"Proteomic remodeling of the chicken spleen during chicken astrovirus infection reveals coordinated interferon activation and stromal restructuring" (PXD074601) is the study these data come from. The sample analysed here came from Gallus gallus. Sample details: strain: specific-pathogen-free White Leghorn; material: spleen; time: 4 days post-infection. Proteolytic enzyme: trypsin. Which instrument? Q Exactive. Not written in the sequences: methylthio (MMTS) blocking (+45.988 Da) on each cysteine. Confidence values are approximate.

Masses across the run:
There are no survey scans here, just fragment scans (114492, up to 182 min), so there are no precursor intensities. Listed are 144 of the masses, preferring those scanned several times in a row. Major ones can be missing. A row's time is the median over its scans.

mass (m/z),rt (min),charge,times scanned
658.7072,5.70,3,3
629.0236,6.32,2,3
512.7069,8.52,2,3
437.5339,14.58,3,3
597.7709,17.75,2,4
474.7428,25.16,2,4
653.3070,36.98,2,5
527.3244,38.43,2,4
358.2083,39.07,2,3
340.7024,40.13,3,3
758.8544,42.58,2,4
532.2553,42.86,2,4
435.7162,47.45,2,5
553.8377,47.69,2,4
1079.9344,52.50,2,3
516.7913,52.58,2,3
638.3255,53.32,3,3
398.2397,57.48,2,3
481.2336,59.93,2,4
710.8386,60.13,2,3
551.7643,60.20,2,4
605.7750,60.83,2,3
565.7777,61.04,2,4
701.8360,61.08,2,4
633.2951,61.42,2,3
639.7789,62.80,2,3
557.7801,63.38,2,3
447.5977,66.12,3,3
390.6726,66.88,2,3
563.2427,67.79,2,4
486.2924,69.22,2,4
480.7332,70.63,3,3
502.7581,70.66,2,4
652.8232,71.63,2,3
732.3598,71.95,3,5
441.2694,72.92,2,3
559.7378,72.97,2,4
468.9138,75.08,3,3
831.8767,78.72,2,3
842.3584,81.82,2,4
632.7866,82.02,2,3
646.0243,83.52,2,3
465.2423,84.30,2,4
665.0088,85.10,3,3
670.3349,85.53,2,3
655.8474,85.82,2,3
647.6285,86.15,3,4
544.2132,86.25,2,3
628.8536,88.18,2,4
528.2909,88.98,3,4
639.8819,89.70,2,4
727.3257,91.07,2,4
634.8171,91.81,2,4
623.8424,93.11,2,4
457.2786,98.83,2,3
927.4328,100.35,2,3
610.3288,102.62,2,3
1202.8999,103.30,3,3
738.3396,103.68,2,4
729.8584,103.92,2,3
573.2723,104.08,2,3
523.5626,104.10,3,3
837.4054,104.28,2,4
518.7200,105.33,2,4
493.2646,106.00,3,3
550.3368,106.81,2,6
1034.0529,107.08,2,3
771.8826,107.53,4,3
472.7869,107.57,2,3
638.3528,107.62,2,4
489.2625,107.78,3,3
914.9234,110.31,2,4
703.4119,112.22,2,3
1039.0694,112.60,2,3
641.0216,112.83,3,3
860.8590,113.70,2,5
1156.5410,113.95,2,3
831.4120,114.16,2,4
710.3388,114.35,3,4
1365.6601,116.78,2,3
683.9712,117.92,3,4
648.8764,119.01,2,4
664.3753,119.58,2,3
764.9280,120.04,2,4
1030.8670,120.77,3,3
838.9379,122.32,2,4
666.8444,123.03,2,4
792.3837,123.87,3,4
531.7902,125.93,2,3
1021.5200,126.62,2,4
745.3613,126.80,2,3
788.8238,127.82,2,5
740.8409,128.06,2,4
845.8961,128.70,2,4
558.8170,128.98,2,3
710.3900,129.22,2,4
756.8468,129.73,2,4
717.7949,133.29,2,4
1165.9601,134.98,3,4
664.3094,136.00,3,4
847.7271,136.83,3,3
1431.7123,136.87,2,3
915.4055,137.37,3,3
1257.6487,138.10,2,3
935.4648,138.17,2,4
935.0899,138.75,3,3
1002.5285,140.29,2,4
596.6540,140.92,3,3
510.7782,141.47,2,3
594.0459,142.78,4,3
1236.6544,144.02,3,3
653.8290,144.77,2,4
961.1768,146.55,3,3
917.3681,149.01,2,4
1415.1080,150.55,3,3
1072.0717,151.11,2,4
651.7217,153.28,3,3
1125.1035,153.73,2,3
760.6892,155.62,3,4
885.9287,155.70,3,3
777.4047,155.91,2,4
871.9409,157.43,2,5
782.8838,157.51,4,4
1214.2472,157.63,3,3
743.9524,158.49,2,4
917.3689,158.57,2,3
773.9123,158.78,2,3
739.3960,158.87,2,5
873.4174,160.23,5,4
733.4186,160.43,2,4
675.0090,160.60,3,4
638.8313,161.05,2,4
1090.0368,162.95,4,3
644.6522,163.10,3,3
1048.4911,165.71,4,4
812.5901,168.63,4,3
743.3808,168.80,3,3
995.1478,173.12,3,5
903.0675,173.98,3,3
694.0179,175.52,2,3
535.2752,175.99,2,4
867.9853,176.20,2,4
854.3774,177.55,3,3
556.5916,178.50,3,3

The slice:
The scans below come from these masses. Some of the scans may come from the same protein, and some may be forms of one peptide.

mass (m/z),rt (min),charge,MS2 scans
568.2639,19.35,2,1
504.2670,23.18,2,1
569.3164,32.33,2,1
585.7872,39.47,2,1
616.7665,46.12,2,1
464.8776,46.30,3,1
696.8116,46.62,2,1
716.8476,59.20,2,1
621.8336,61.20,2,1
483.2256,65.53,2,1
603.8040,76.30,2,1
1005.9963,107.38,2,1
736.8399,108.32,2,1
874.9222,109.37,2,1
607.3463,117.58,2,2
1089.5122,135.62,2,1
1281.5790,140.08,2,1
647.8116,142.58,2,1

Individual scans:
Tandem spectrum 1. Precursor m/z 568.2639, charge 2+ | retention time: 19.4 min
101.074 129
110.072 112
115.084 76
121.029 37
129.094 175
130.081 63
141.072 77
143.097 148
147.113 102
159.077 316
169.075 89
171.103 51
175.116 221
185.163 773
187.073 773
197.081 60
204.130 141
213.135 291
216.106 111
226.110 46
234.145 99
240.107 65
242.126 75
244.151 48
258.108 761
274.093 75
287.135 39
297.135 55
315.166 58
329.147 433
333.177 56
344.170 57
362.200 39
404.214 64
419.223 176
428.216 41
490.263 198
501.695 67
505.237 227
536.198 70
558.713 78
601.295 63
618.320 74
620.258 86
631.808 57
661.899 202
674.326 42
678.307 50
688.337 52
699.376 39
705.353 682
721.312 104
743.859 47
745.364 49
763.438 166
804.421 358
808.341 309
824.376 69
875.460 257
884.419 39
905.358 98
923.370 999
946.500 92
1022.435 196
Hits: {"IVDSTDSNER": "99%"}
From: Bromodomain adjacent to zinc finger domain protein 1A (BAZ1A, A0A8V0XR86)
Fragment ions:
101.074 129 ?
110.072 112 ?
115.084 76 ?
121.029 37 ?
129.094 175 ?
130.081 63 ?
141.072 77 ?
143.097 148 ?
147.113 102 ?
159.077 316 ?
169.075 89 ?
171.103 51 ?
175.116 221 y1
185.163 773 a2
187.073 773 ?
197.081 60 ?
204.130 141 ?
213.135 291 ?
216.106 111 ?
226.110 46 ?
234.145 99 ?
240.107 65 ?
242.126 75 ?
244.151 48 ?
258.108 761 ?
274.093 75 ?
287.135 39 y2-NH3
297.135 55 ?
315.166 58 ?
329.147 433 ?
333.177 56 ?
344.170 57 ?
362.200 39 ?
404.214 64 ?
419.223 176 ?
428.216 41 ?
490.263 198 ?
501.695 67 ?
505.237 227 y4
536.198 70 ?
558.713 78 ?
601.295 63 ?
618.320 74 ?
620.258 86 y5
631.808 57 ?
661.899 202 ?
674.326 42 ?
678.307 50 ?
688.337 52 ?
699.376 39 ?
705.353 682 ?
721.312 104 y6
743.859 47 ?
745.364 49 ?
763.438 166 ?
804.421 358 ?
808.341 309 y7
824.376 69 ?
875.460 257 ?
884.419 39 ?
905.358 98 y8-H2O
923.370 999 y8
946.500 92 ?
1022.435 196 y9
Probably mixed in: DAAAVSQAGQSK, charge 2, m/z 566.78; its peaks: y1 = 147.113, y2 = 234.145, b3 = 258.108, b4 = 329.147, y3 = 362.200, y4 = 419.223, b5 = 428.216, y5 = 490.263, y6 = 618.320, y7 = 705.353, y8 = 804.421, y9 = 875.460

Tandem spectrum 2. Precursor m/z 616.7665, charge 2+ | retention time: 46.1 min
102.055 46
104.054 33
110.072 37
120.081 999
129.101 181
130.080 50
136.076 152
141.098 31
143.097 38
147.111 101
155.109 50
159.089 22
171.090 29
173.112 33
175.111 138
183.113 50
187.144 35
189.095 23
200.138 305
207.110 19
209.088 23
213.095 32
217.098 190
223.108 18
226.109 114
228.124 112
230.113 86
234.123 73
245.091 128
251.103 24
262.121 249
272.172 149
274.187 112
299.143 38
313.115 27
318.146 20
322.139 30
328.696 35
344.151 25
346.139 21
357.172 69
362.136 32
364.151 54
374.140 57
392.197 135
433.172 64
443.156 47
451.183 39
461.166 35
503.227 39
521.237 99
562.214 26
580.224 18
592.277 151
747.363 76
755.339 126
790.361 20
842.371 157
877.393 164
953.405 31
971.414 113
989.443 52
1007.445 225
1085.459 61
Hits: {"FNESYAEMNK": "99%"}
From: Cytochrome c oxidase subunit 4 (COX4I1, A0A8V0XW68)
Fragment ions:
102.055 46 imm(E)
104.054 33 imm(M)
110.072 37 ?
120.081 999 imm(F)
129.101 181 y1-H2O
130.080 50 ?
136.076 152 imm(Y)
141.098 31 ?
143.097 38 ?
147.111 101 y1
155.109 50 ?
159.089 22 ?
171.090 29 ?
173.112 33 ?
175.111 138 ?
183.113 50 ?
187.144 35 ?
189.095 23 ?
200.138 305 ?
207.110 19 ?
209.088 23 ?
213.095 32 ?
217.098 190 ?
223.108 18 internal-SY-CO
226.109 114 ?
228.124 112 ?
230.113 86 ?
234.123 73 a2
245.091 128 b2-NH3
251.103 24 internal-SY
262.121 249 b2
272.172 149 ?
274.187 112 ?
299.143 38 ?
313.115 27 ?
318.146 20 ?
322.139 30 internal-SYA
328.696 35 ?
344.151 25 ?
346.139 21 internal-YAE-H2O
357.172 69 ?
362.136 32 ?
364.151 54 internal-YAE
374.140 57 ?
392.197 135 y3
433.172 64 ?
443.156 47 ?
451.183 39 internal-ESYA
461.166 35 b4-NH3
503.227 39 y4-H2O
521.237 99 y4
562.214 26 ?
580.224 18 ?
592.277 151 y5
747.363 76 ?
755.339 126 y6
790.361 20 ?
842.371 157 y7
877.393 164 ?
953.405 31 y8-H2O
971.414 113 y8
989.443 52 ?
1007.445 225 ?
1085.459 61 y9

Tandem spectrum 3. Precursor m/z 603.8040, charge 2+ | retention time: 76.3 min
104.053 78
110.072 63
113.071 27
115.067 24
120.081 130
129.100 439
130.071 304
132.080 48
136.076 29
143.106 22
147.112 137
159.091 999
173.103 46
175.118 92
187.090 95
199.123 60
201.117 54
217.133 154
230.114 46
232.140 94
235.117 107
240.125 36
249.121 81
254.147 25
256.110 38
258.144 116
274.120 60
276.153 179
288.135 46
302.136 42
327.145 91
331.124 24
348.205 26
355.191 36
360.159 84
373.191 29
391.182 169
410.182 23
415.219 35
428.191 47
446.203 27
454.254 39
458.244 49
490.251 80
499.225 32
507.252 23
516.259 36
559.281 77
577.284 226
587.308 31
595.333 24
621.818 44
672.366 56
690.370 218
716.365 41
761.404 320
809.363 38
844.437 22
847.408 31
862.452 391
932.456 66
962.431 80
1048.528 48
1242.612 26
Hits: {"ASWTALSVDEK": "99%"}
From: Cytochrome c oxidase subunit 4 (COX4I1, A0A8V0XW68)
Fragment ions:
104.053 78 ?
110.072 63 ?
113.071 27 ?
115.067 24 ?
120.081 130 ?
129.100 439 ?
130.071 304 ?
132.080 48 ?
136.076 29 ?
143.106 22 ?
147.112 137 y1
159.091 999 imm(W)
173.103 46 ?
175.118 92 ?
187.090 95 ?
199.123 60 ?
201.117 54 ?
217.133 154 ?
230.114 46 ?
232.140 94 ?
235.117 107 ?
240.125 36 ?
249.121 81 ?
254.147 25 ?
256.110 38 internal-SW-H2O
258.144 116 y2-H2O
274.120 60 internal-SW
276.153 179 y2
288.135 46 internal-WT
302.136 42 internal-SVD
327.145 91 b3-H2O
331.124 24 ?
348.205 26 ?
355.191 36 ?
360.159 84 ?
373.191 29 ?
391.182 169 y3
410.182 23 ?
415.219 35 internal-LSVD
428.191 47 b4-H2O
446.203 27 b4
454.254 39 ?
458.244 49 ?
490.251 80 y4
499.225 32 b5-H2O
507.252 23 ?
516.259 36 y9-NH3++
559.281 77 ?
577.284 226 y5
587.308 31 ?
595.333 24 ?
621.818 44 ?
672.366 56 ?
690.370 218 y6
716.365 41 ?
761.404 320 y7
809.363 38 ?
844.437 22 y8-H2O
847.408 31 ?
862.452 391 y8
932.456 66 ?
962.431 80 ?
1048.528 48 y9
1242.612 26 ?

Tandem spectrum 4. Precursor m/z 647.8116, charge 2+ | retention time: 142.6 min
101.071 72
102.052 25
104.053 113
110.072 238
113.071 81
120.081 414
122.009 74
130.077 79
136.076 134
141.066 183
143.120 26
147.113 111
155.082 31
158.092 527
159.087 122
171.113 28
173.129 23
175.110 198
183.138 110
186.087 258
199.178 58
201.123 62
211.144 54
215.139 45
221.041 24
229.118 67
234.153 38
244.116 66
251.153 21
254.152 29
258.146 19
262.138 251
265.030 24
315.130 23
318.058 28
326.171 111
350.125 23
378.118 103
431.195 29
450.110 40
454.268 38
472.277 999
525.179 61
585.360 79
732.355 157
Hits: {"NACDLFIPLDK": "99%"}
From: Peroxisomal biogenesis factor 11 beta (PEX11B, A0A8V1AGN3)
Fragment ions:
101.071 72 ?
102.052 25 ?
104.053 113 ?
110.072 238 ?
113.071 81 ?
120.081 414 imm(F)
122.009 74 ?
130.077 79 ?
136.076 134 ?
141.066 183 ?
143.120 26 ?
147.113 111 y1
155.082 31 ?
158.092 527 a2
159.087 122 ?
171.113 28 ?
173.129 23 ?
175.110 198 ?
183.138 110 ?
186.087 258 b2
199.178 58 ?
201.123 62 internal-DL-CO
211.144 54 internal-IP
215.139 45 ?
221.041 24 internal-AC
229.118 67 internal-DL
234.153 38 ?
244.116 66 ?
251.153 21 ?
254.152 29 ?
258.146 19 ?
262.138 251 y2
265.030 24 internal-CD
315.130 23 ?
318.058 28 b3-NH3
326.171 111 internal-PLD
350.125 23 ?
378.118 103 ?
431.195 29 ?
450.110 40 b4
454.268 38 y4-H2O
472.277 999 y4
525.179 61 ?
585.360 79 y5
732.355 157 ?

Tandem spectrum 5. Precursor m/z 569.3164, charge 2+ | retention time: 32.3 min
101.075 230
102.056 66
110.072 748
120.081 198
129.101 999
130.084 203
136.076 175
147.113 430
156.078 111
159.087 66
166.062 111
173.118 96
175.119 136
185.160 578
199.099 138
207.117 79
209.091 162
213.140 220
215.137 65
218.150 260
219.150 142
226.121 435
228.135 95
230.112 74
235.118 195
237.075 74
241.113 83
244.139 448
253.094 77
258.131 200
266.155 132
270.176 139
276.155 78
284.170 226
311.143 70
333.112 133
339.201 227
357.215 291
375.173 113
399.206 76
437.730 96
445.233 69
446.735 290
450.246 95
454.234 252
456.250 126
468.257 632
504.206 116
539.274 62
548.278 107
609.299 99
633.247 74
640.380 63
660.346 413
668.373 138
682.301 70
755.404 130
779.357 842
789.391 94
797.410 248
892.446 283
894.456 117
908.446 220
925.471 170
Hits: {"LVQESIPSHK": "99%"}
From: Uncharacterized protein (LOC416147, A0A8V0XWP9)
Fragment ions:
101.075 230 ?
102.056 66 imm(E)
110.072 748 imm(H)
120.081 198 ?
129.101 999 y1-H2O
130.084 203 y1-NH3
136.076 175 ?
147.113 430 y1
156.078 111 ?
159.087 66 ?
166.062 111 ?
173.118 96 ?
175.119 136 ?
185.160 578 ?
199.099 138 ?
207.117 79 ?
209.091 162 ?
213.140 220 ?
215.137 65 ?
218.150 260 ?
219.150 142 ?
226.121 435 ?
228.135 95 ?
230.112 74 ?
235.118 195 ?
237.075 74 ?
241.113 83 ?
244.139 448 ?
253.094 77 ?
258.131 200 ?
266.155 132 ?
270.176 139 ?
276.155 78 ?
284.170 226 y2
311.143 70 ?
333.112 133 ?
339.201 227 ?
357.215 291 ?
375.173 113 ?
399.206 76 y7++
437.730 96 ?
445.233 69 ?
446.735 290 ?
450.246 95 y4-H2O
454.234 252 y8-H2O++
456.250 126 ?
468.257 632 y4
504.206 116 ?
539.274 62 b5-H2O
548.278 107 ?
609.299 99 ?
633.247 74 ?
640.380 63 ?
660.346 413 ?
668.373 138 y6
682.301 70 ?
755.404 130 ?
779.357 842 ?
789.391 94 ?
797.410 248 y7
892.446 283 ?
894.456 117 ?
908.446 220 y8-NH3
925.471 170 y8

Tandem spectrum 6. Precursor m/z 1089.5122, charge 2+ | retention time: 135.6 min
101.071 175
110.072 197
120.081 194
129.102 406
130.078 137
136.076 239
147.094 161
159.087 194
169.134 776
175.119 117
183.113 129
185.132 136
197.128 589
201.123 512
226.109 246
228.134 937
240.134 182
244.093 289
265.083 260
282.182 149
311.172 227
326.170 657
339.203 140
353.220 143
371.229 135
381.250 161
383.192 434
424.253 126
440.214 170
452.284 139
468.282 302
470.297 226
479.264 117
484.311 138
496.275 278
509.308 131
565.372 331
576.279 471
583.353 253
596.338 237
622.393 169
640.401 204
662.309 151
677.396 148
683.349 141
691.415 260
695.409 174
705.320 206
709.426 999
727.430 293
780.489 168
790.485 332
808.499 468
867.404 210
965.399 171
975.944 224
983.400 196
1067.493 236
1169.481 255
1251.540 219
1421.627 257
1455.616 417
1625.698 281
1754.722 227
Hits: {"INPVEGISAQWDYEKNEW": "90%"}
From: Cytochrome c oxidase subunit 4 (COX4I1, A0A8V0XW68)
Fragment ions:
101.071 175 imm(Q)
110.072 197 ?
120.081 194 ?
129.102 406 ?
130.078 137 ?
136.076 239 imm(Y)
147.094 161 ?
159.087 194 ?
169.134 776 ?
175.119 117 ?
183.113 129 ?
185.132 136 ?
197.128 589 ?
201.123 512 ?
226.109 246 ?
228.134 937 b2
240.134 182 ?
244.093 289 ?
265.083 260 ?
282.182 149 ?
311.172 227 internal-NPV
326.170 657 internal-PVE
339.203 140 ?
353.220 143 ?
371.229 135 ?
381.250 161 ?
383.192 434 internal-PVEG
424.253 126 b4
440.214 170 internal-NPVE
452.284 139 ?
468.282 302 ?
470.297 226 ?
479.264 117 ?
484.311 138 ?
496.275 278 internal-PVEGI
509.308 131 ?
565.372 331 ?
576.279 471 y4
583.353 253 ?
596.338 237 ?
622.393 169 ?
640.401 204 ?
662.309 151 ?
677.396 148 ?
683.349 141 ?
691.415 260 ?
695.409 174 ?
705.320 206 y5
709.426 999 ?
727.430 293 ?
780.489 168 ?
790.485 332 ?
808.499 468 ?
867.404 210 ?
965.399 171 y7-H2O
975.944 224 y16++
983.400 196 y7
1067.493 236 ?
1169.481 255 y8
1251.540 219 ?
1421.627 257 ?
1455.616 417 y11
1625.698 281 y13
1754.722 227 ?

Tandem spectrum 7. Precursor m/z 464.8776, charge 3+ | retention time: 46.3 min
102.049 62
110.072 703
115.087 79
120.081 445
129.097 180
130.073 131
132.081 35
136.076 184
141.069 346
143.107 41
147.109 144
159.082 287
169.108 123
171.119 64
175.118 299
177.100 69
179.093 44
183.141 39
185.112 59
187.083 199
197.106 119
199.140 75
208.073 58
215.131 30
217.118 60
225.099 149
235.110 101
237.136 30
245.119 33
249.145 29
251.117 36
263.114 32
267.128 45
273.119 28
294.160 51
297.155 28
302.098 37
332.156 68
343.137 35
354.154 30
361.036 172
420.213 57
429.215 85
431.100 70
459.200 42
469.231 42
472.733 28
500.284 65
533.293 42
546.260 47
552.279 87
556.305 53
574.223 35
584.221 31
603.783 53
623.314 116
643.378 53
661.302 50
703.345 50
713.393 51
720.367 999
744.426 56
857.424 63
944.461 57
Hits: {"ADDFSHPAYVDR": "99%"}
From: Cytochrome c oxidase subunit 4 (COX4I1, A0A8V0XW68)
Fragment ions:
102.049 62 ?
110.072 703 imm(H)
115.087 79 ?
120.081 445 imm(F)
129.097 180 ?
130.073 131 ?
132.081 35 ?
136.076 184 imm(Y)
141.069 346 ?
143.107 41 ?
147.109 144 ?
159.082 287 ?
169.108 123 ?
171.119 64 ?
175.118 299 y1
177.100 69 ?
179.093 44 ?
183.141 39 ?
185.112 59 ?
187.083 199 ?
197.106 119 ?
199.140 75 ?
208.073 58 ?
215.131 30 ?
217.118 60 ?
225.099 149 internal-SH
235.110 101 ?
237.136 30 ?
245.119 33 ?
249.145 29 ?
251.117 36 ?
263.114 32 ?
267.128 45 ?
273.119 28 y2-NH3
294.160 51 ?
297.155 28 ?
302.098 37 b3
332.156 68 ?
343.137 35 ?
354.154 30 ?
361.036 172 ?
420.213 57 y7-H2O++
429.215 85 y7++
431.100 70 ?
459.200 42 prec-NH3+++
469.231 42 ?
472.733 28 y8++
500.284 65 ?
533.293 42 ?
546.260 47 y9++
552.279 87 y4
556.305 53 ?
574.223 35 ?
584.221 31 ?
603.783 53 y10++
623.314 116 y5
643.378 53 ?
661.302 50 y11++
703.345 50 y6-NH3
713.393 51 ?
720.367 999 y6
744.426 56 ?
857.424 63 y7
944.461 57 y8

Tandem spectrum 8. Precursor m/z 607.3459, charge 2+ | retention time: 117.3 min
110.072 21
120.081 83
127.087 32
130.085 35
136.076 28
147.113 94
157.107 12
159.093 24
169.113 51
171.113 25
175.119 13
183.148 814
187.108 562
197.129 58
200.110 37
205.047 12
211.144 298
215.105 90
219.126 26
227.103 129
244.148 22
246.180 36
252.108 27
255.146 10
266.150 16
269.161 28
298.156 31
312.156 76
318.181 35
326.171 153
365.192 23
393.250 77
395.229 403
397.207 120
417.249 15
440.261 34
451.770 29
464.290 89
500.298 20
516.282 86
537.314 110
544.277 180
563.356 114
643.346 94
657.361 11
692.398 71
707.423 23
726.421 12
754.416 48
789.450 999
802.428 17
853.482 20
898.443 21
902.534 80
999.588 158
Hits: {"DVPLPEVAFVK": "99%"}
From: Cytochrome c oxidase subunit 4 (COX4I1, A0A8V0XW68)
Fragment ions:
110.072 21 ?
120.081 83 imm(F)
127.087 32 ?
130.085 35 y1-NH3
136.076 28 ?
147.113 94 y1
157.107 12 ?
159.093 24 ?
169.113 51 ?
171.113 25 internal-VA
175.119 13 ?
183.148 814 internal-PL-CO
187.108 562 a2
197.129 58 internal-VP
200.110 37 ?
205.047 12 ?
211.144 298 internal-PL
215.105 90 b2
219.126 26 ?
227.103 129 internal-PE
244.148 22 ?
246.180 36 y2
252.108 27 ?
255.146 10 ?
266.150 16 ?
269.161 28 ?
298.156 31 ?
312.156 76 b3
318.181 35 internal-VAF
326.171 153 internal-PEV
365.192 23 ?
393.250 77 y3
395.229 403 y7++
397.207 120 internal-PEVA
417.249 15 internal-VAFV
440.261 34 ?
451.770 29 y8++
464.290 89 y4
500.298 20 y9++
516.282 86 ?
537.314 110 ?
544.277 180 internal-PEVAF
563.356 114 y5
643.346 94 internal-PEVAFV
657.361 11 ?
692.398 71 y6
707.423 23 ?
726.421 12 ?
754.416 48 ?
789.450 999 y7
802.428 17 ?
853.482 20 ?
898.443 21 ?
902.534 80 y8
999.588 158 y9

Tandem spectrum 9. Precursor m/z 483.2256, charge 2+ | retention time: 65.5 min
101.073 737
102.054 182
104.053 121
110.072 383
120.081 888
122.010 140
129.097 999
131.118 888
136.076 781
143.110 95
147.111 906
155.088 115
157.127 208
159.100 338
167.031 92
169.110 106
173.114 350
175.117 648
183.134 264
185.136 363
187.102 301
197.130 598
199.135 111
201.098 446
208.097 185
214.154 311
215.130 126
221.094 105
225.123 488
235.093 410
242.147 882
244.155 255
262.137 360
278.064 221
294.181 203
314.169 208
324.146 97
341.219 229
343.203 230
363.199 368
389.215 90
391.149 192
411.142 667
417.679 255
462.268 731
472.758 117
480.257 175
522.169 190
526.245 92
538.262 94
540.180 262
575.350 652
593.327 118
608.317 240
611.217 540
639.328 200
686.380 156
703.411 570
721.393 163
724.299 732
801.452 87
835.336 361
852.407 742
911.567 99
Hits: {"LQLAECDK": "99%"}
From: Uncharacterized protein (LOC416147, A0A8V0XWP9)
Fragment ions:
101.073 737 ?
102.054 182 imm(E)
104.053 121 ?
110.072 383 ?
120.081 888 ?
122.010 140 ?
129.097 999 ?
131.118 888 ?
136.076 781 ?
143.110 95 ?
147.111 906 y1
155.088 115 ?
157.127 208 ?
159.100 338 ?
167.031 92 ?
169.110 106 ?
173.114 350 ?
175.117 648 ?
183.134 264 ?
185.136 363 ?
187.102 301 ?
197.130 598 ?
199.135 111 ?
201.098 446 ?
208.097 185 ?
214.154 311 a2
215.130 126 ?
221.094 105 ?
225.123 488 b2-NH3
235.093 410 ?
242.147 882 b2
244.155 255 ?
262.137 360 y2
278.064 221 ?
294.181 203 ?
314.169 208 internal-LAE
324.146 97 ?
341.219 229 ?
343.203 230 ?
363.199 368 ?
389.215 90 ?
391.149 192 ?
411.142 667 y3
417.679 255 y7-H2O++
462.268 731 ?
472.758 117 ?
480.257 175 ?
522.169 190 y4-H2O
526.245 92 ?
538.262 94 ?
540.180 262 y4
575.350 652 ?
593.327 118 ?
608.317 240 ?
611.217 540 y5
639.328 200 ?
686.380 156 ?
703.411 570 ?
721.393 163 ?
724.299 732 y6
801.452 87 ?
835.336 361 y7-NH3
852.407 742 ?
911.567 99 ?
Probably mixed in: ICQIVSTR, charge 2, m/z 483.25; its peaks: y1 = 175.117, y3 = 363.199, b3 = 391.149, y4 = 462.268, y5 = 575.350, y6 = 703.411, y7 = 852.407

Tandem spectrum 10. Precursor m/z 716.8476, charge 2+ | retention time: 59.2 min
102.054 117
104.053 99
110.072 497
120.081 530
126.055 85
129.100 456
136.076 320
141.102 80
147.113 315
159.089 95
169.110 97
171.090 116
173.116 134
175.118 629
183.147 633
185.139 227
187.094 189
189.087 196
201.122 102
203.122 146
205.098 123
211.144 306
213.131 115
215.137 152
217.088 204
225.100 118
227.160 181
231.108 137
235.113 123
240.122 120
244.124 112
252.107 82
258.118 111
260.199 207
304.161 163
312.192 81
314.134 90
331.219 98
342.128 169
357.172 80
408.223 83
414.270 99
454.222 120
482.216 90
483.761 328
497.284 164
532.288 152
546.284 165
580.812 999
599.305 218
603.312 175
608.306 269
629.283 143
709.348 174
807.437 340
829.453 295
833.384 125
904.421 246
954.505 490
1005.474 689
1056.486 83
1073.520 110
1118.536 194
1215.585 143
Hits: {"SEPLTAEDEEALK with an M+1 precursor": "99%"}
From: Bromodomain adjacent to zinc finger domain protein 1A (BAZ1A, A0A8V0XR86)
Fragment ions:
102.054 117 imm(E)
104.053 99 ?
110.072 497 ?
120.081 530 ?
126.055 85 ?
129.100 456 y1-H2O
136.076 320 ?
141.102 80 ?
147.113 315 y1
159.089 95 ?
169.110 97 ?
171.090 116 ?
173.116 134 ?
175.118 629 ?
183.147 633 ?
185.139 227 ?
187.094 189 ?
189.087 196 a2
201.122 102 ?
203.122 146 ?
205.098 123 ?
211.144 306 ?
213.131 115 ?
215.137 152 ?
217.088 204 ?
225.100 118 ?
227.160 181 ?
231.108 137 ?
235.113 123 ?
240.122 120 ?
244.124 112 ?
252.107 82 ?
258.118 111 ?
260.199 207 y2
304.161 163 ?
312.192 81 ?
314.134 90 b3
331.219 98 ?
342.128 169 ?
357.172 80 ?
408.223 83 ?
414.270 99 ?
454.222 120 ?
482.216 90 ?
483.761 328 ?
497.284 164 ?
532.288 152 ?
546.284 165 ?
580.812 999 ?
599.305 218 b6
603.312 175 ?
608.306 269 y11++
629.283 143 ?
709.348 174 ?
807.437 340 ?
829.453 295 ?
833.384 125 y7
904.421 246 y8
954.505 490 ?
1005.474 689 y9
1056.486 83 ?
1073.520 110 ?
1118.536 194 y10
1215.585 143 ?

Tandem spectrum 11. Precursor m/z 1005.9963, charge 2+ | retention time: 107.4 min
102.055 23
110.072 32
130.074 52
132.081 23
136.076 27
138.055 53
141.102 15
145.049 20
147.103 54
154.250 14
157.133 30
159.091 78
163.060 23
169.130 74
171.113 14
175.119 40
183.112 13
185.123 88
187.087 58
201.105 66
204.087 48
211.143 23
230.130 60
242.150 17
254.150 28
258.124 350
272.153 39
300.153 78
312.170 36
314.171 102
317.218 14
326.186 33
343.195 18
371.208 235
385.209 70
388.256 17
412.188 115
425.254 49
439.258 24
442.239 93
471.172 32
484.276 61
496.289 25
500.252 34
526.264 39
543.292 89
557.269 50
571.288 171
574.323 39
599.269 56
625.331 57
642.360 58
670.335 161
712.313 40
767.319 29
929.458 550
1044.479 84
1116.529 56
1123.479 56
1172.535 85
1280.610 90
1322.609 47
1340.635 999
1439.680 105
Hits: {"AWLAEVPAGADPEEDQLAK with an M+1 precursor": "99%"}
From: Ribosome biogenesis regulatory protein (RRS1, A0A8V0XK68)
Fragment ions:
102.055 23 imm(E)
110.072 32 ?
130.074 52 ?
132.081 23 ?
136.076 27 ?
138.055 53 ?
141.102 15 ?
145.049 20 ?
147.103 54 ?
154.250 14 ?
157.133 30 ?
159.091 78 imm(W)
163.060 23 ?
169.130 74 ?
171.113 14 ?
175.119 40 ?
183.112 13 ?
185.123 88 ?
187.087 58 ?
201.105 66 ?
204.087 48 ?
211.143 23 ?
230.130 60 a2
242.150 17 internal-QL
254.150 28 ?
258.124 350 b2
272.153 39 ?
300.153 78 internal-AEV
312.170 36 ?
314.171 102 internal-LAE
317.218 14 ?
326.186 33 ?
343.195 18 ?
371.208 235 b3
385.209 70 ?
388.256 17 ?
412.188 115 ?
425.254 49 ?
439.258 24 ?
442.239 93 b4
471.172 32 internal-DPEE
484.276 61 ?
496.289 25 ?
500.252 34 internal-WLAE
526.264 39 ?
543.292 89 a5
557.269 50 ?
571.288 171 b5
574.323 39 y5
599.269 56 ?
625.331 57 ?
642.360 58 ?
670.335 161 ?
712.313 40 internal-PEEDQL
767.319 29 ?
929.458 550 y8
1044.479 84 y9
1116.529 56 ?
1123.479 56 ?
1172.535 85 y11
1280.610 90 ?
1322.609 47 y13-H2O
1340.635 999 y13
1439.680 105 y14

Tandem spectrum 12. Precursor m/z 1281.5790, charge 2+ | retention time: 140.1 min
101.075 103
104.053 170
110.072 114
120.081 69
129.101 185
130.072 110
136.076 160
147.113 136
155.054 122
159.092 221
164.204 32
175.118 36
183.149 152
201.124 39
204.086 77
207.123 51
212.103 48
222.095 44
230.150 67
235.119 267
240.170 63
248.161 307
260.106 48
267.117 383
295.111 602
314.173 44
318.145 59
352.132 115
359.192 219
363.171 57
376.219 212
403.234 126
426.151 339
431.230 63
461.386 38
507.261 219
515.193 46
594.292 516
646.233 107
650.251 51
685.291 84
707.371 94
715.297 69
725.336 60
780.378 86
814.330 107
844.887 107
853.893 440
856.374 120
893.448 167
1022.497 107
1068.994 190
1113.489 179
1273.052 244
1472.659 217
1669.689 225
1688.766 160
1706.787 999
Hits: {"MYMYGPIPHTFSDEWLSMQTK": "99%"}
From: Cytochrome c oxidase subunit 4 (COX4I1, A0A8V0XW68)
Fragment ions:
101.075 103 ?
104.053 170 imm(M)
110.072 114 imm(H)
120.081 69 imm(F)
129.101 185 y1-H2O
130.072 110 ?
136.076 160 imm(Y)
147.113 136 y1
155.054 122 ?
159.092 221 imm(W)
164.204 32 ?
175.118 36 ?
183.149 152 ?
201.124 39 internal-LS
204.086 77 ?
207.123 51 internal-PH-CO
212.103 48 ?
222.095 44 ?
230.150 67 y2-H2O
235.119 267 internal-PH
240.170 63 ?
248.161 307 y2
260.106 48 internal-MQ
267.117 383 a2
295.111 602 b2
314.173 44 ?
318.145 59 internal-YGP
352.132 115 internal-MYG
359.192 219 y3-NH3
363.171 57 ?
376.219 212 y3
403.234 126 ?
426.151 339 b3
431.230 63 internal-YGPI
461.386 38 ?
507.261 219 y4
515.193 46 internal-YMYG
594.292 516 y5
646.233 107 b5
650.251 51 ?
685.291 84 internal-PHTFSD
707.371 94 y6
715.297 69 ?
725.336 60 ?
780.378 86 ?
814.330 107 ?
844.887 107 y14-H2O++
853.893 440 y14++
856.374 120 b7
893.448 167 y7
1022.497 107 y8
1068.994 190 y18++
1113.489 179 ?
1273.052 244 prec-NH3++
1472.659 217 y12
1669.689 225 b14
1688.766 160 y14-H2O
1706.787 999 y14

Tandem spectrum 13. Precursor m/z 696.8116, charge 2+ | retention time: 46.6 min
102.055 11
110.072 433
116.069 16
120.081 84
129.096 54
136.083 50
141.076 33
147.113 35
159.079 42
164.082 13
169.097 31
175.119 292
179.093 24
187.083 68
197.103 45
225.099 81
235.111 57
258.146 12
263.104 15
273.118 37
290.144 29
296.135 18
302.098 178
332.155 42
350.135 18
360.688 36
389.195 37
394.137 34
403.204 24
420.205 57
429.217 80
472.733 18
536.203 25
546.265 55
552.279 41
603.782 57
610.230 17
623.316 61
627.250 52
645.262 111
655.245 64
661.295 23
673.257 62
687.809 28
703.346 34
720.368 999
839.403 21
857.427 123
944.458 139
The same neutral mass as scan 7, in a different charge state and at about the same time. Shared peaks include that scan's y6, y7, y7++, y8, y8++, y9++, y10++ and y11++.
Hits: {"ADDFSHPAYVDR": "99%"}
From: Cytochrome c oxidase subunit 4 (COX4I1, A0A8V0XW68)
Fragment ions:
102.055 11 ?
110.072 433 imm(H)
116.069 16 ?
120.081 84 imm(F)
129.096 54 ?
136.083 50 ?
141.076 33 ?
147.113 35 ?
159.079 42 a2
164.082 13 ?
169.097 31 internal-PA
175.119 292 y1
179.093 24 ?
187.083 68 ?
197.103 45 internal-SH-CO
225.099 81 internal-SH
235.111 57 ?
258.146 12 ?
263.104 15 internal-DF
273.118 37 y2-NH3
290.144 29 y2
296.135 18 ?
302.098 178 b3
332.155 42 ?
350.135 18 internal-DFS
360.688 36 y6++
389.195 37 ?
394.137 34 ?
403.204 24 ?
420.205 57 ?
429.217 80 y7++
472.733 18 y8++
536.203 25 b5
546.265 55 y9++
552.279 41 y4
603.782 57 y10++
610.230 17 ?
623.316 61 y5
627.250 52 ?
645.262 111 a6
655.245 64 b6-H2O
661.295 23 y11++
673.257 62 b6
687.809 28 prec-H2O++
703.346 34 y6-NH3
720.368 999 y6
839.403 21 ?
857.427 123 y7
944.458 139 y8

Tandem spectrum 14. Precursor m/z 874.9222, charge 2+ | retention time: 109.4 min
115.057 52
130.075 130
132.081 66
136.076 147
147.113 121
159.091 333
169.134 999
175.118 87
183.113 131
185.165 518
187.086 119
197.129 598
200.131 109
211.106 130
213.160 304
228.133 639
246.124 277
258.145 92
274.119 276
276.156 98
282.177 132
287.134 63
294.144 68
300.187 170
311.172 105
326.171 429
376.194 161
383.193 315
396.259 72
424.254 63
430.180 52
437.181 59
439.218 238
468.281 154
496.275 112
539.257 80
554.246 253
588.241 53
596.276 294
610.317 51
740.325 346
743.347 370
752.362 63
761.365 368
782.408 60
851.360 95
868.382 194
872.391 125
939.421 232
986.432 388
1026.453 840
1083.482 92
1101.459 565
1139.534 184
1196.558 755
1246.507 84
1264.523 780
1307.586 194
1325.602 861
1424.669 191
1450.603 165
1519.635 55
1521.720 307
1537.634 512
Relative to scan 6, this peptide measures about 429.18 Da lighter. Shared peaks include that scan's b2 and b4. Shifted by that mass, divided by the ion's charge: scan 6's y11 to 1026.453 (y8 here), y16++ to 761.365 (y13++ here).
Hits: {"INPVEGISAQWDYEK": "90%"}
From: Cytochrome c oxidase subunit 4 (COX4I1, A0A8V0XW68)
Fragment ions:
115.057 52 ?
130.075 130 ?
132.081 66 ?
136.076 147 imm(Y)
147.113 121 y1
159.091 333 imm(W)
169.134 999 internal-PV-CO
175.118 87 ?
183.113 131 ?
185.165 518 ?
187.086 119 ?
197.129 598 internal-PV
200.131 109 ?
211.106 130 b2-NH3
213.160 304 ?
228.133 639 b2
246.124 277 ?
258.145 92 y2-H2O
274.119 276 ?
276.156 98 y2
282.177 132 ?
287.134 63 internal-SAQ
294.144 68 ?
300.187 170 ?
311.172 105 internal-NPV
326.171 429 internal-PVE
376.194 161 ?
383.193 315 internal-PVEG
396.259 72 a4
424.254 63 b4
430.180 52 ?
437.181 59 ?
439.218 238 y3
468.281 154 ?
496.275 112 internal-PVEGI
539.257 80 ?
554.246 253 y4
588.241 53 ?
596.276 294 ?
610.317 51 b6
740.325 346 y5
743.347 370 ?
752.362 63 y13-H2O++
761.365 368 y13++
782.408 60 ?
851.360 95 y6-NH3
868.382 194 y6
872.391 125 ?
939.421 232 y7
986.432 388 ?
1026.453 840 y8
1083.482 92 ?
1101.459 565 ?
1139.534 184 y9
1196.558 755 y10
1246.507 84 ?
1264.523 780 ?
1307.586 194 y11-H2O
1325.602 861 y11
1424.669 191 y12
1450.603 165 ?
1519.635 55 ?
1521.720 307 y13
1537.634 512 ?
Probably mixed in: LVSWYDNEFGYSNR, charge 2, m/z 875.40; its peaks: y1 = 175.118, b2 = 213.160, y3 = 376.194, y4 = 539.257, y5 = 596.276, y6 = 743.347, y7 = 872.391, y8 = 986.432, y9 = 1101.459, y10 = 1264.523, y11 = 1450.603, y12 = 1537.634

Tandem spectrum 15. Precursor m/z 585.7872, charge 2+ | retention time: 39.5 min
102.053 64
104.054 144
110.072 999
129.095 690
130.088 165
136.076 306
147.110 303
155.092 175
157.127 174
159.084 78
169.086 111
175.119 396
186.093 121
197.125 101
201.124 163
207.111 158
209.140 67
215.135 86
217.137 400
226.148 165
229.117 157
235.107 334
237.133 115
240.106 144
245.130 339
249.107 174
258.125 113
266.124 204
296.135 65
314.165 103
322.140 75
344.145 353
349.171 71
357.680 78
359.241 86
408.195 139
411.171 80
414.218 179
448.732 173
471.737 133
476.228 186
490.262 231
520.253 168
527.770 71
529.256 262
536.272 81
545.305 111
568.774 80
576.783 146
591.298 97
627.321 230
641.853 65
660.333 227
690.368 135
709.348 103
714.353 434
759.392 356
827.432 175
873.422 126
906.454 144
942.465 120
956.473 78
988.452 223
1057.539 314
Hits: {"LDDLSHTVDR": "90%"}
From: Uncharacterized protein (LOC416147, A0A8V0XWP9)
Fragment ions:
102.053 64 ?
104.054 144 ?
110.072 999 imm(H)
129.095 690 ?
130.088 165 ?
136.076 306 ?
147.110 303 ?
155.092 175 ?
157.127 174 ?
159.084 78 ?
169.086 111 ?
175.119 396 y1
186.093 121 ?
197.125 101 ?
201.124 163 a2
207.111 158 ?
209.140 67 ?
215.135 86 ?
217.137 400 ?
226.148 165 ?
229.117 157 b2
235.107 334 ?
237.133 115 ?
240.106 144 ?
245.130 339 ?
249.107 174 ?
258.125 113 ?
266.124 204 ?
296.135 65 ?
314.165 103 y5++
322.140 75 ?
344.145 353 b3
349.171 71 y6-NH3++
357.680 78 y6++
359.241 86 ?
408.195 139 ?
411.171 80 ?
414.218 179 y7++
448.732 173 ?
471.737 133 y8++
476.228 186 ?
490.262 231 y4
520.253 168 ?
527.770 71 ?
529.256 262 ?
536.272 81 ?
545.305 111 ?
568.774 80 ?
576.783 146 prec-H2O++
591.298 97 ?
627.321 230 y5
641.853 65 ?
660.333 227 ?
690.368 135 ?
709.348 103 ?
714.353 434 y6
759.392 356 ?
827.432 175 y7
873.422 126 ?
906.454 144 ?
942.465 120 y8
956.473 78 ?
988.452 223 ?
1057.539 314 ?
Probably mixed in: LTEHVELSDK, charge 2, m/z 585.80; its peaks: y5 = 591.298, y6 = 690.368, b6 = 709.348, y8 = 956.473

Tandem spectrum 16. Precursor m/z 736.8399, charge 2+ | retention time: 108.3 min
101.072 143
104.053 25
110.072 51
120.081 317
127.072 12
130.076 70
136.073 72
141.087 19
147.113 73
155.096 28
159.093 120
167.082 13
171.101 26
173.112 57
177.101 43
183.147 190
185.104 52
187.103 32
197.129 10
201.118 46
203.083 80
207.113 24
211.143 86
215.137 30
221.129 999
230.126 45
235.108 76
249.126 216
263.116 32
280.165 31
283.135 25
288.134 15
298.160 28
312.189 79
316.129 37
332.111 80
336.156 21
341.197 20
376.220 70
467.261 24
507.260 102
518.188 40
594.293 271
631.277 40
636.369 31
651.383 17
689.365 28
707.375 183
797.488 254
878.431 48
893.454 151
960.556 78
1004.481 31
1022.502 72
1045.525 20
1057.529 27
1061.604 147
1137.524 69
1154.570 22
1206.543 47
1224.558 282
Relative to scan 12, the neutral mass is about 1089.48 Da lighter. Shared peaks include scan 12's y1, y3, y4, y5, y6, y7 and y8.
Hits: {"TFSDEWLSMQTK": "99%"}
From: Cytochrome c oxidase subunit 4 (COX4I1, A0A8V0XW68)
Fragment ions:
101.072 143 imm(Q)
104.053 25 imm(M)
110.072 51 ?
120.081 317 imm(F)
127.072 12 ?
130.076 70 ?
136.073 72 ?
141.087 19 ?
147.113 73 y1
155.096 28 ?
159.093 120 imm(W)
167.082 13 ?
171.101 26 ?
173.112 57 ?
177.101 43 ?
183.147 190 ?
185.104 52 ?
187.103 32 ?
197.129 10 ?
201.118 46 ?
203.083 80 ?
207.113 24 internal-FS-CO
211.143 86 ?
215.137 30 ?
221.129 999 a2
230.126 45 ?
235.108 76 internal-FS
249.126 216 b2
263.116 32 ?
280.165 31 ?
283.135 25 ?
288.134 15 internal-EW-CO
298.160 28 ?
312.189 79 ?
316.129 37 internal-EW
332.111 80 internal-SDE
336.156 21 b3
341.197 20 ?
376.220 70 y3
467.261 24 ?
507.260 102 y4
518.188 40 internal-SDEW
594.293 271 y5
631.277 40 ?
636.369 31 ?
651.383 17 ?
689.365 28 y6-H2O
707.375 183 y6
797.488 254 ?
878.431 48 ?
893.454 151 y7
960.556 78 ?
1004.481 31 y8-H2O
1022.502 72 y8
1045.525 20 ?
1057.529 27 ?
1061.604 147 ?
1137.524 69 y9
1154.570 22 ?
1206.543 47 y10-H2O
1224.558 282 y10

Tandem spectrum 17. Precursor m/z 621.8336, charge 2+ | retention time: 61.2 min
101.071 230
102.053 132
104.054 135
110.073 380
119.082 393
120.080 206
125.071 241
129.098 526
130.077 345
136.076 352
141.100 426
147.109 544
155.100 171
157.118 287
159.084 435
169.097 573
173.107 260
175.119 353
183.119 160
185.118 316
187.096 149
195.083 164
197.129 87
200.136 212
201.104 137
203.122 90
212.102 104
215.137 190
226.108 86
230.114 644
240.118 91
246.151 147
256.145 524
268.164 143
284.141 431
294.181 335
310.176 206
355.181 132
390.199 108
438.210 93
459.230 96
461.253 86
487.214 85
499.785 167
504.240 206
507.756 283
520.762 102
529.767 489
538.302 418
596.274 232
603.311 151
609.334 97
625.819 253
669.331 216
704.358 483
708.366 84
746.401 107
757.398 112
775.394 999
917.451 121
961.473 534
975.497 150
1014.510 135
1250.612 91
Hits: unidentified
A peptide near this m/z would explain some peaks: DAPWATVNNEK, charge 2, m/z 622.80; its peaks: y3 = 390.199, y4 = 504.240, y5 = 603.311, y6 = 704.358, y7 = 775.394, y8 = 961.473

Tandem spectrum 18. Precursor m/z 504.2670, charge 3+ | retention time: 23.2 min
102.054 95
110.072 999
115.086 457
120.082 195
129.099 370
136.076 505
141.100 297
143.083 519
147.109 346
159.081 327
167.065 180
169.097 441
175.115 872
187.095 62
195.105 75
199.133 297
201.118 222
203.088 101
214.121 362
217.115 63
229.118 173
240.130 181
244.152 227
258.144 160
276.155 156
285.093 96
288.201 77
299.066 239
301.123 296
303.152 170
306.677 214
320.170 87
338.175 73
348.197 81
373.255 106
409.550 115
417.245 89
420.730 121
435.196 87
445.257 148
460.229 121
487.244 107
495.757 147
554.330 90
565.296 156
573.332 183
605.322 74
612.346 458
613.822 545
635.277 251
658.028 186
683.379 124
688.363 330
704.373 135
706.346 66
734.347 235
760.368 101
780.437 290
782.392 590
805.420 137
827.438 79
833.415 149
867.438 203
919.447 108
Hits: {"AAAAPPLHPTGHQSR": "90%"}
From: Ribosome biogenesis regulatory protein (RRS1, A0A8V0XK68)
Fragment ions:
102.054 95 ?
110.072 999 imm(H)
115.086 457 a2
120.082 195 ?
129.099 370 ?
136.076 505 ?
141.100 297 ?
143.083 519 b2
147.109 346 ?
159.081 327 ?
167.065 180 ?
169.097 441 ?
175.115 872 ?
187.095 62 y3-NH3++
195.105 75 ?
199.133 297 ?
201.118 222 ?
203.088 101 ?
214.121 362 b3
217.115 63 ?
229.118 173 ?
240.130 181 ?
244.152 227 ?
258.144 160 ?
276.155 156 ?
285.093 96 ?
288.201 77 ?
299.066 239 ?
301.123 296 ?
303.152 170 ?
306.677 214 ?
320.170 87 ?
338.175 73 ?
348.197 81 ?
373.255 106 ?
409.550 115 ?
417.245 89 ?
420.730 121 ?
435.196 87 ?
445.257 148 internal-PPLH
460.229 121 y8++
487.244 107 ?
495.757 147 ?
554.330 90 ?
565.296 156 y10++
573.332 183 ?
605.322 74 ?
612.346 458 ?
613.822 545 y11++
635.277 251 ?
658.028 186 ?
683.379 124 ?
688.363 330 ?
704.373 135 ?
706.346 66 ?
734.347 235 ?
760.368 101 ?
780.437 290 ?
782.392 590 y7
805.420 137 ?
827.438 79 ?
833.415 149 ?
867.438 203 ?
919.447 108 y8

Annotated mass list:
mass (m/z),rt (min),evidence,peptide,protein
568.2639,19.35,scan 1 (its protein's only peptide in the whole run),IVDSTDSNER,BAZ1A (rests on one peptide)
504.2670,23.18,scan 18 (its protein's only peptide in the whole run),AAAAPPLHPTGHQSR,RRS1 (rests on one peptide)
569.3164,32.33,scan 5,LVQESIPSHK,Uncharacterized protein (A0A8V0XWP9)
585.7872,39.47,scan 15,LDDLSHTVDR,Uncharacterized protein (A0A8V0XWP9)
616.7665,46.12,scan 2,FNESYAEMNK,COX4I1
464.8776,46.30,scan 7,ADDFSHPAYVDR,COX4I1
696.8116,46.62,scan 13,ADDFSHPAYVDR,COX4I1
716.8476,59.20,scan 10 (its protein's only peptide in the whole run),SEPLTAEDEEALK with an M+1 precursor,BAZ1A (rests on one peptide)
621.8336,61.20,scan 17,unassigned,-
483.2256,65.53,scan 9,LQLAECDK,Uncharacterized protein (A0A8V0XWP9)
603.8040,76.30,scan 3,ASWTALSVDEK,COX4I1
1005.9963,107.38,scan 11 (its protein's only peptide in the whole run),AWLAEVPAGADPEEDQLAK with an M+1 precursor,RRS1 (rests on one peptide)
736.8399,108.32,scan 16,TFSDEWLSMQTK,COX4I1
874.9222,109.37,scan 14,INPVEGISAQWDYEK,COX4I1
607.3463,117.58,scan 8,DVPLPEVAFVK,COX4I1
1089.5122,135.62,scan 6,INPVEGISAQWDYEKNEW,COX4I1
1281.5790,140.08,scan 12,MYMYGPIPHTFSDEWLSMQTK,COX4I1
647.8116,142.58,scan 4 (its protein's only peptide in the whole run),NACDLFIPLDK,PEX11B (rests on one peptide)

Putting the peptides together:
- Scans 1 and 10: 2 peptides of Bromodomain adjacent to zinc finger domain protein 1A (BAZ1A, A0A8V0XR86). These scans cover residues 767-779 and 1385-1394 of its 1563 residues.
- Scans 2, 3, 6, 7, 8, 12, 13, 14 and 16: 8 peptides of Cytochrome c oxidase subunit 4 (COX4I1, A0A8V0XW68). These scans cover residues 109-120, 122-132, 147-157, 165-174, 202-222 and 229-246 of its 248 residues.
- Scans 5, 9 and 15: 3 peptides of Uncharacterized protein (LOC416147, A0A8V0XWP9). These scans cover residues 205-214, 275-282 and 319-328 of its 404 residues.
- Scans 11 and 18: 2 peptides of Ribosome biogenesis regulatory protein (RRS1, A0A8V0XK68). These scans cover residues 160-178 and 204-218 of its 356 residues.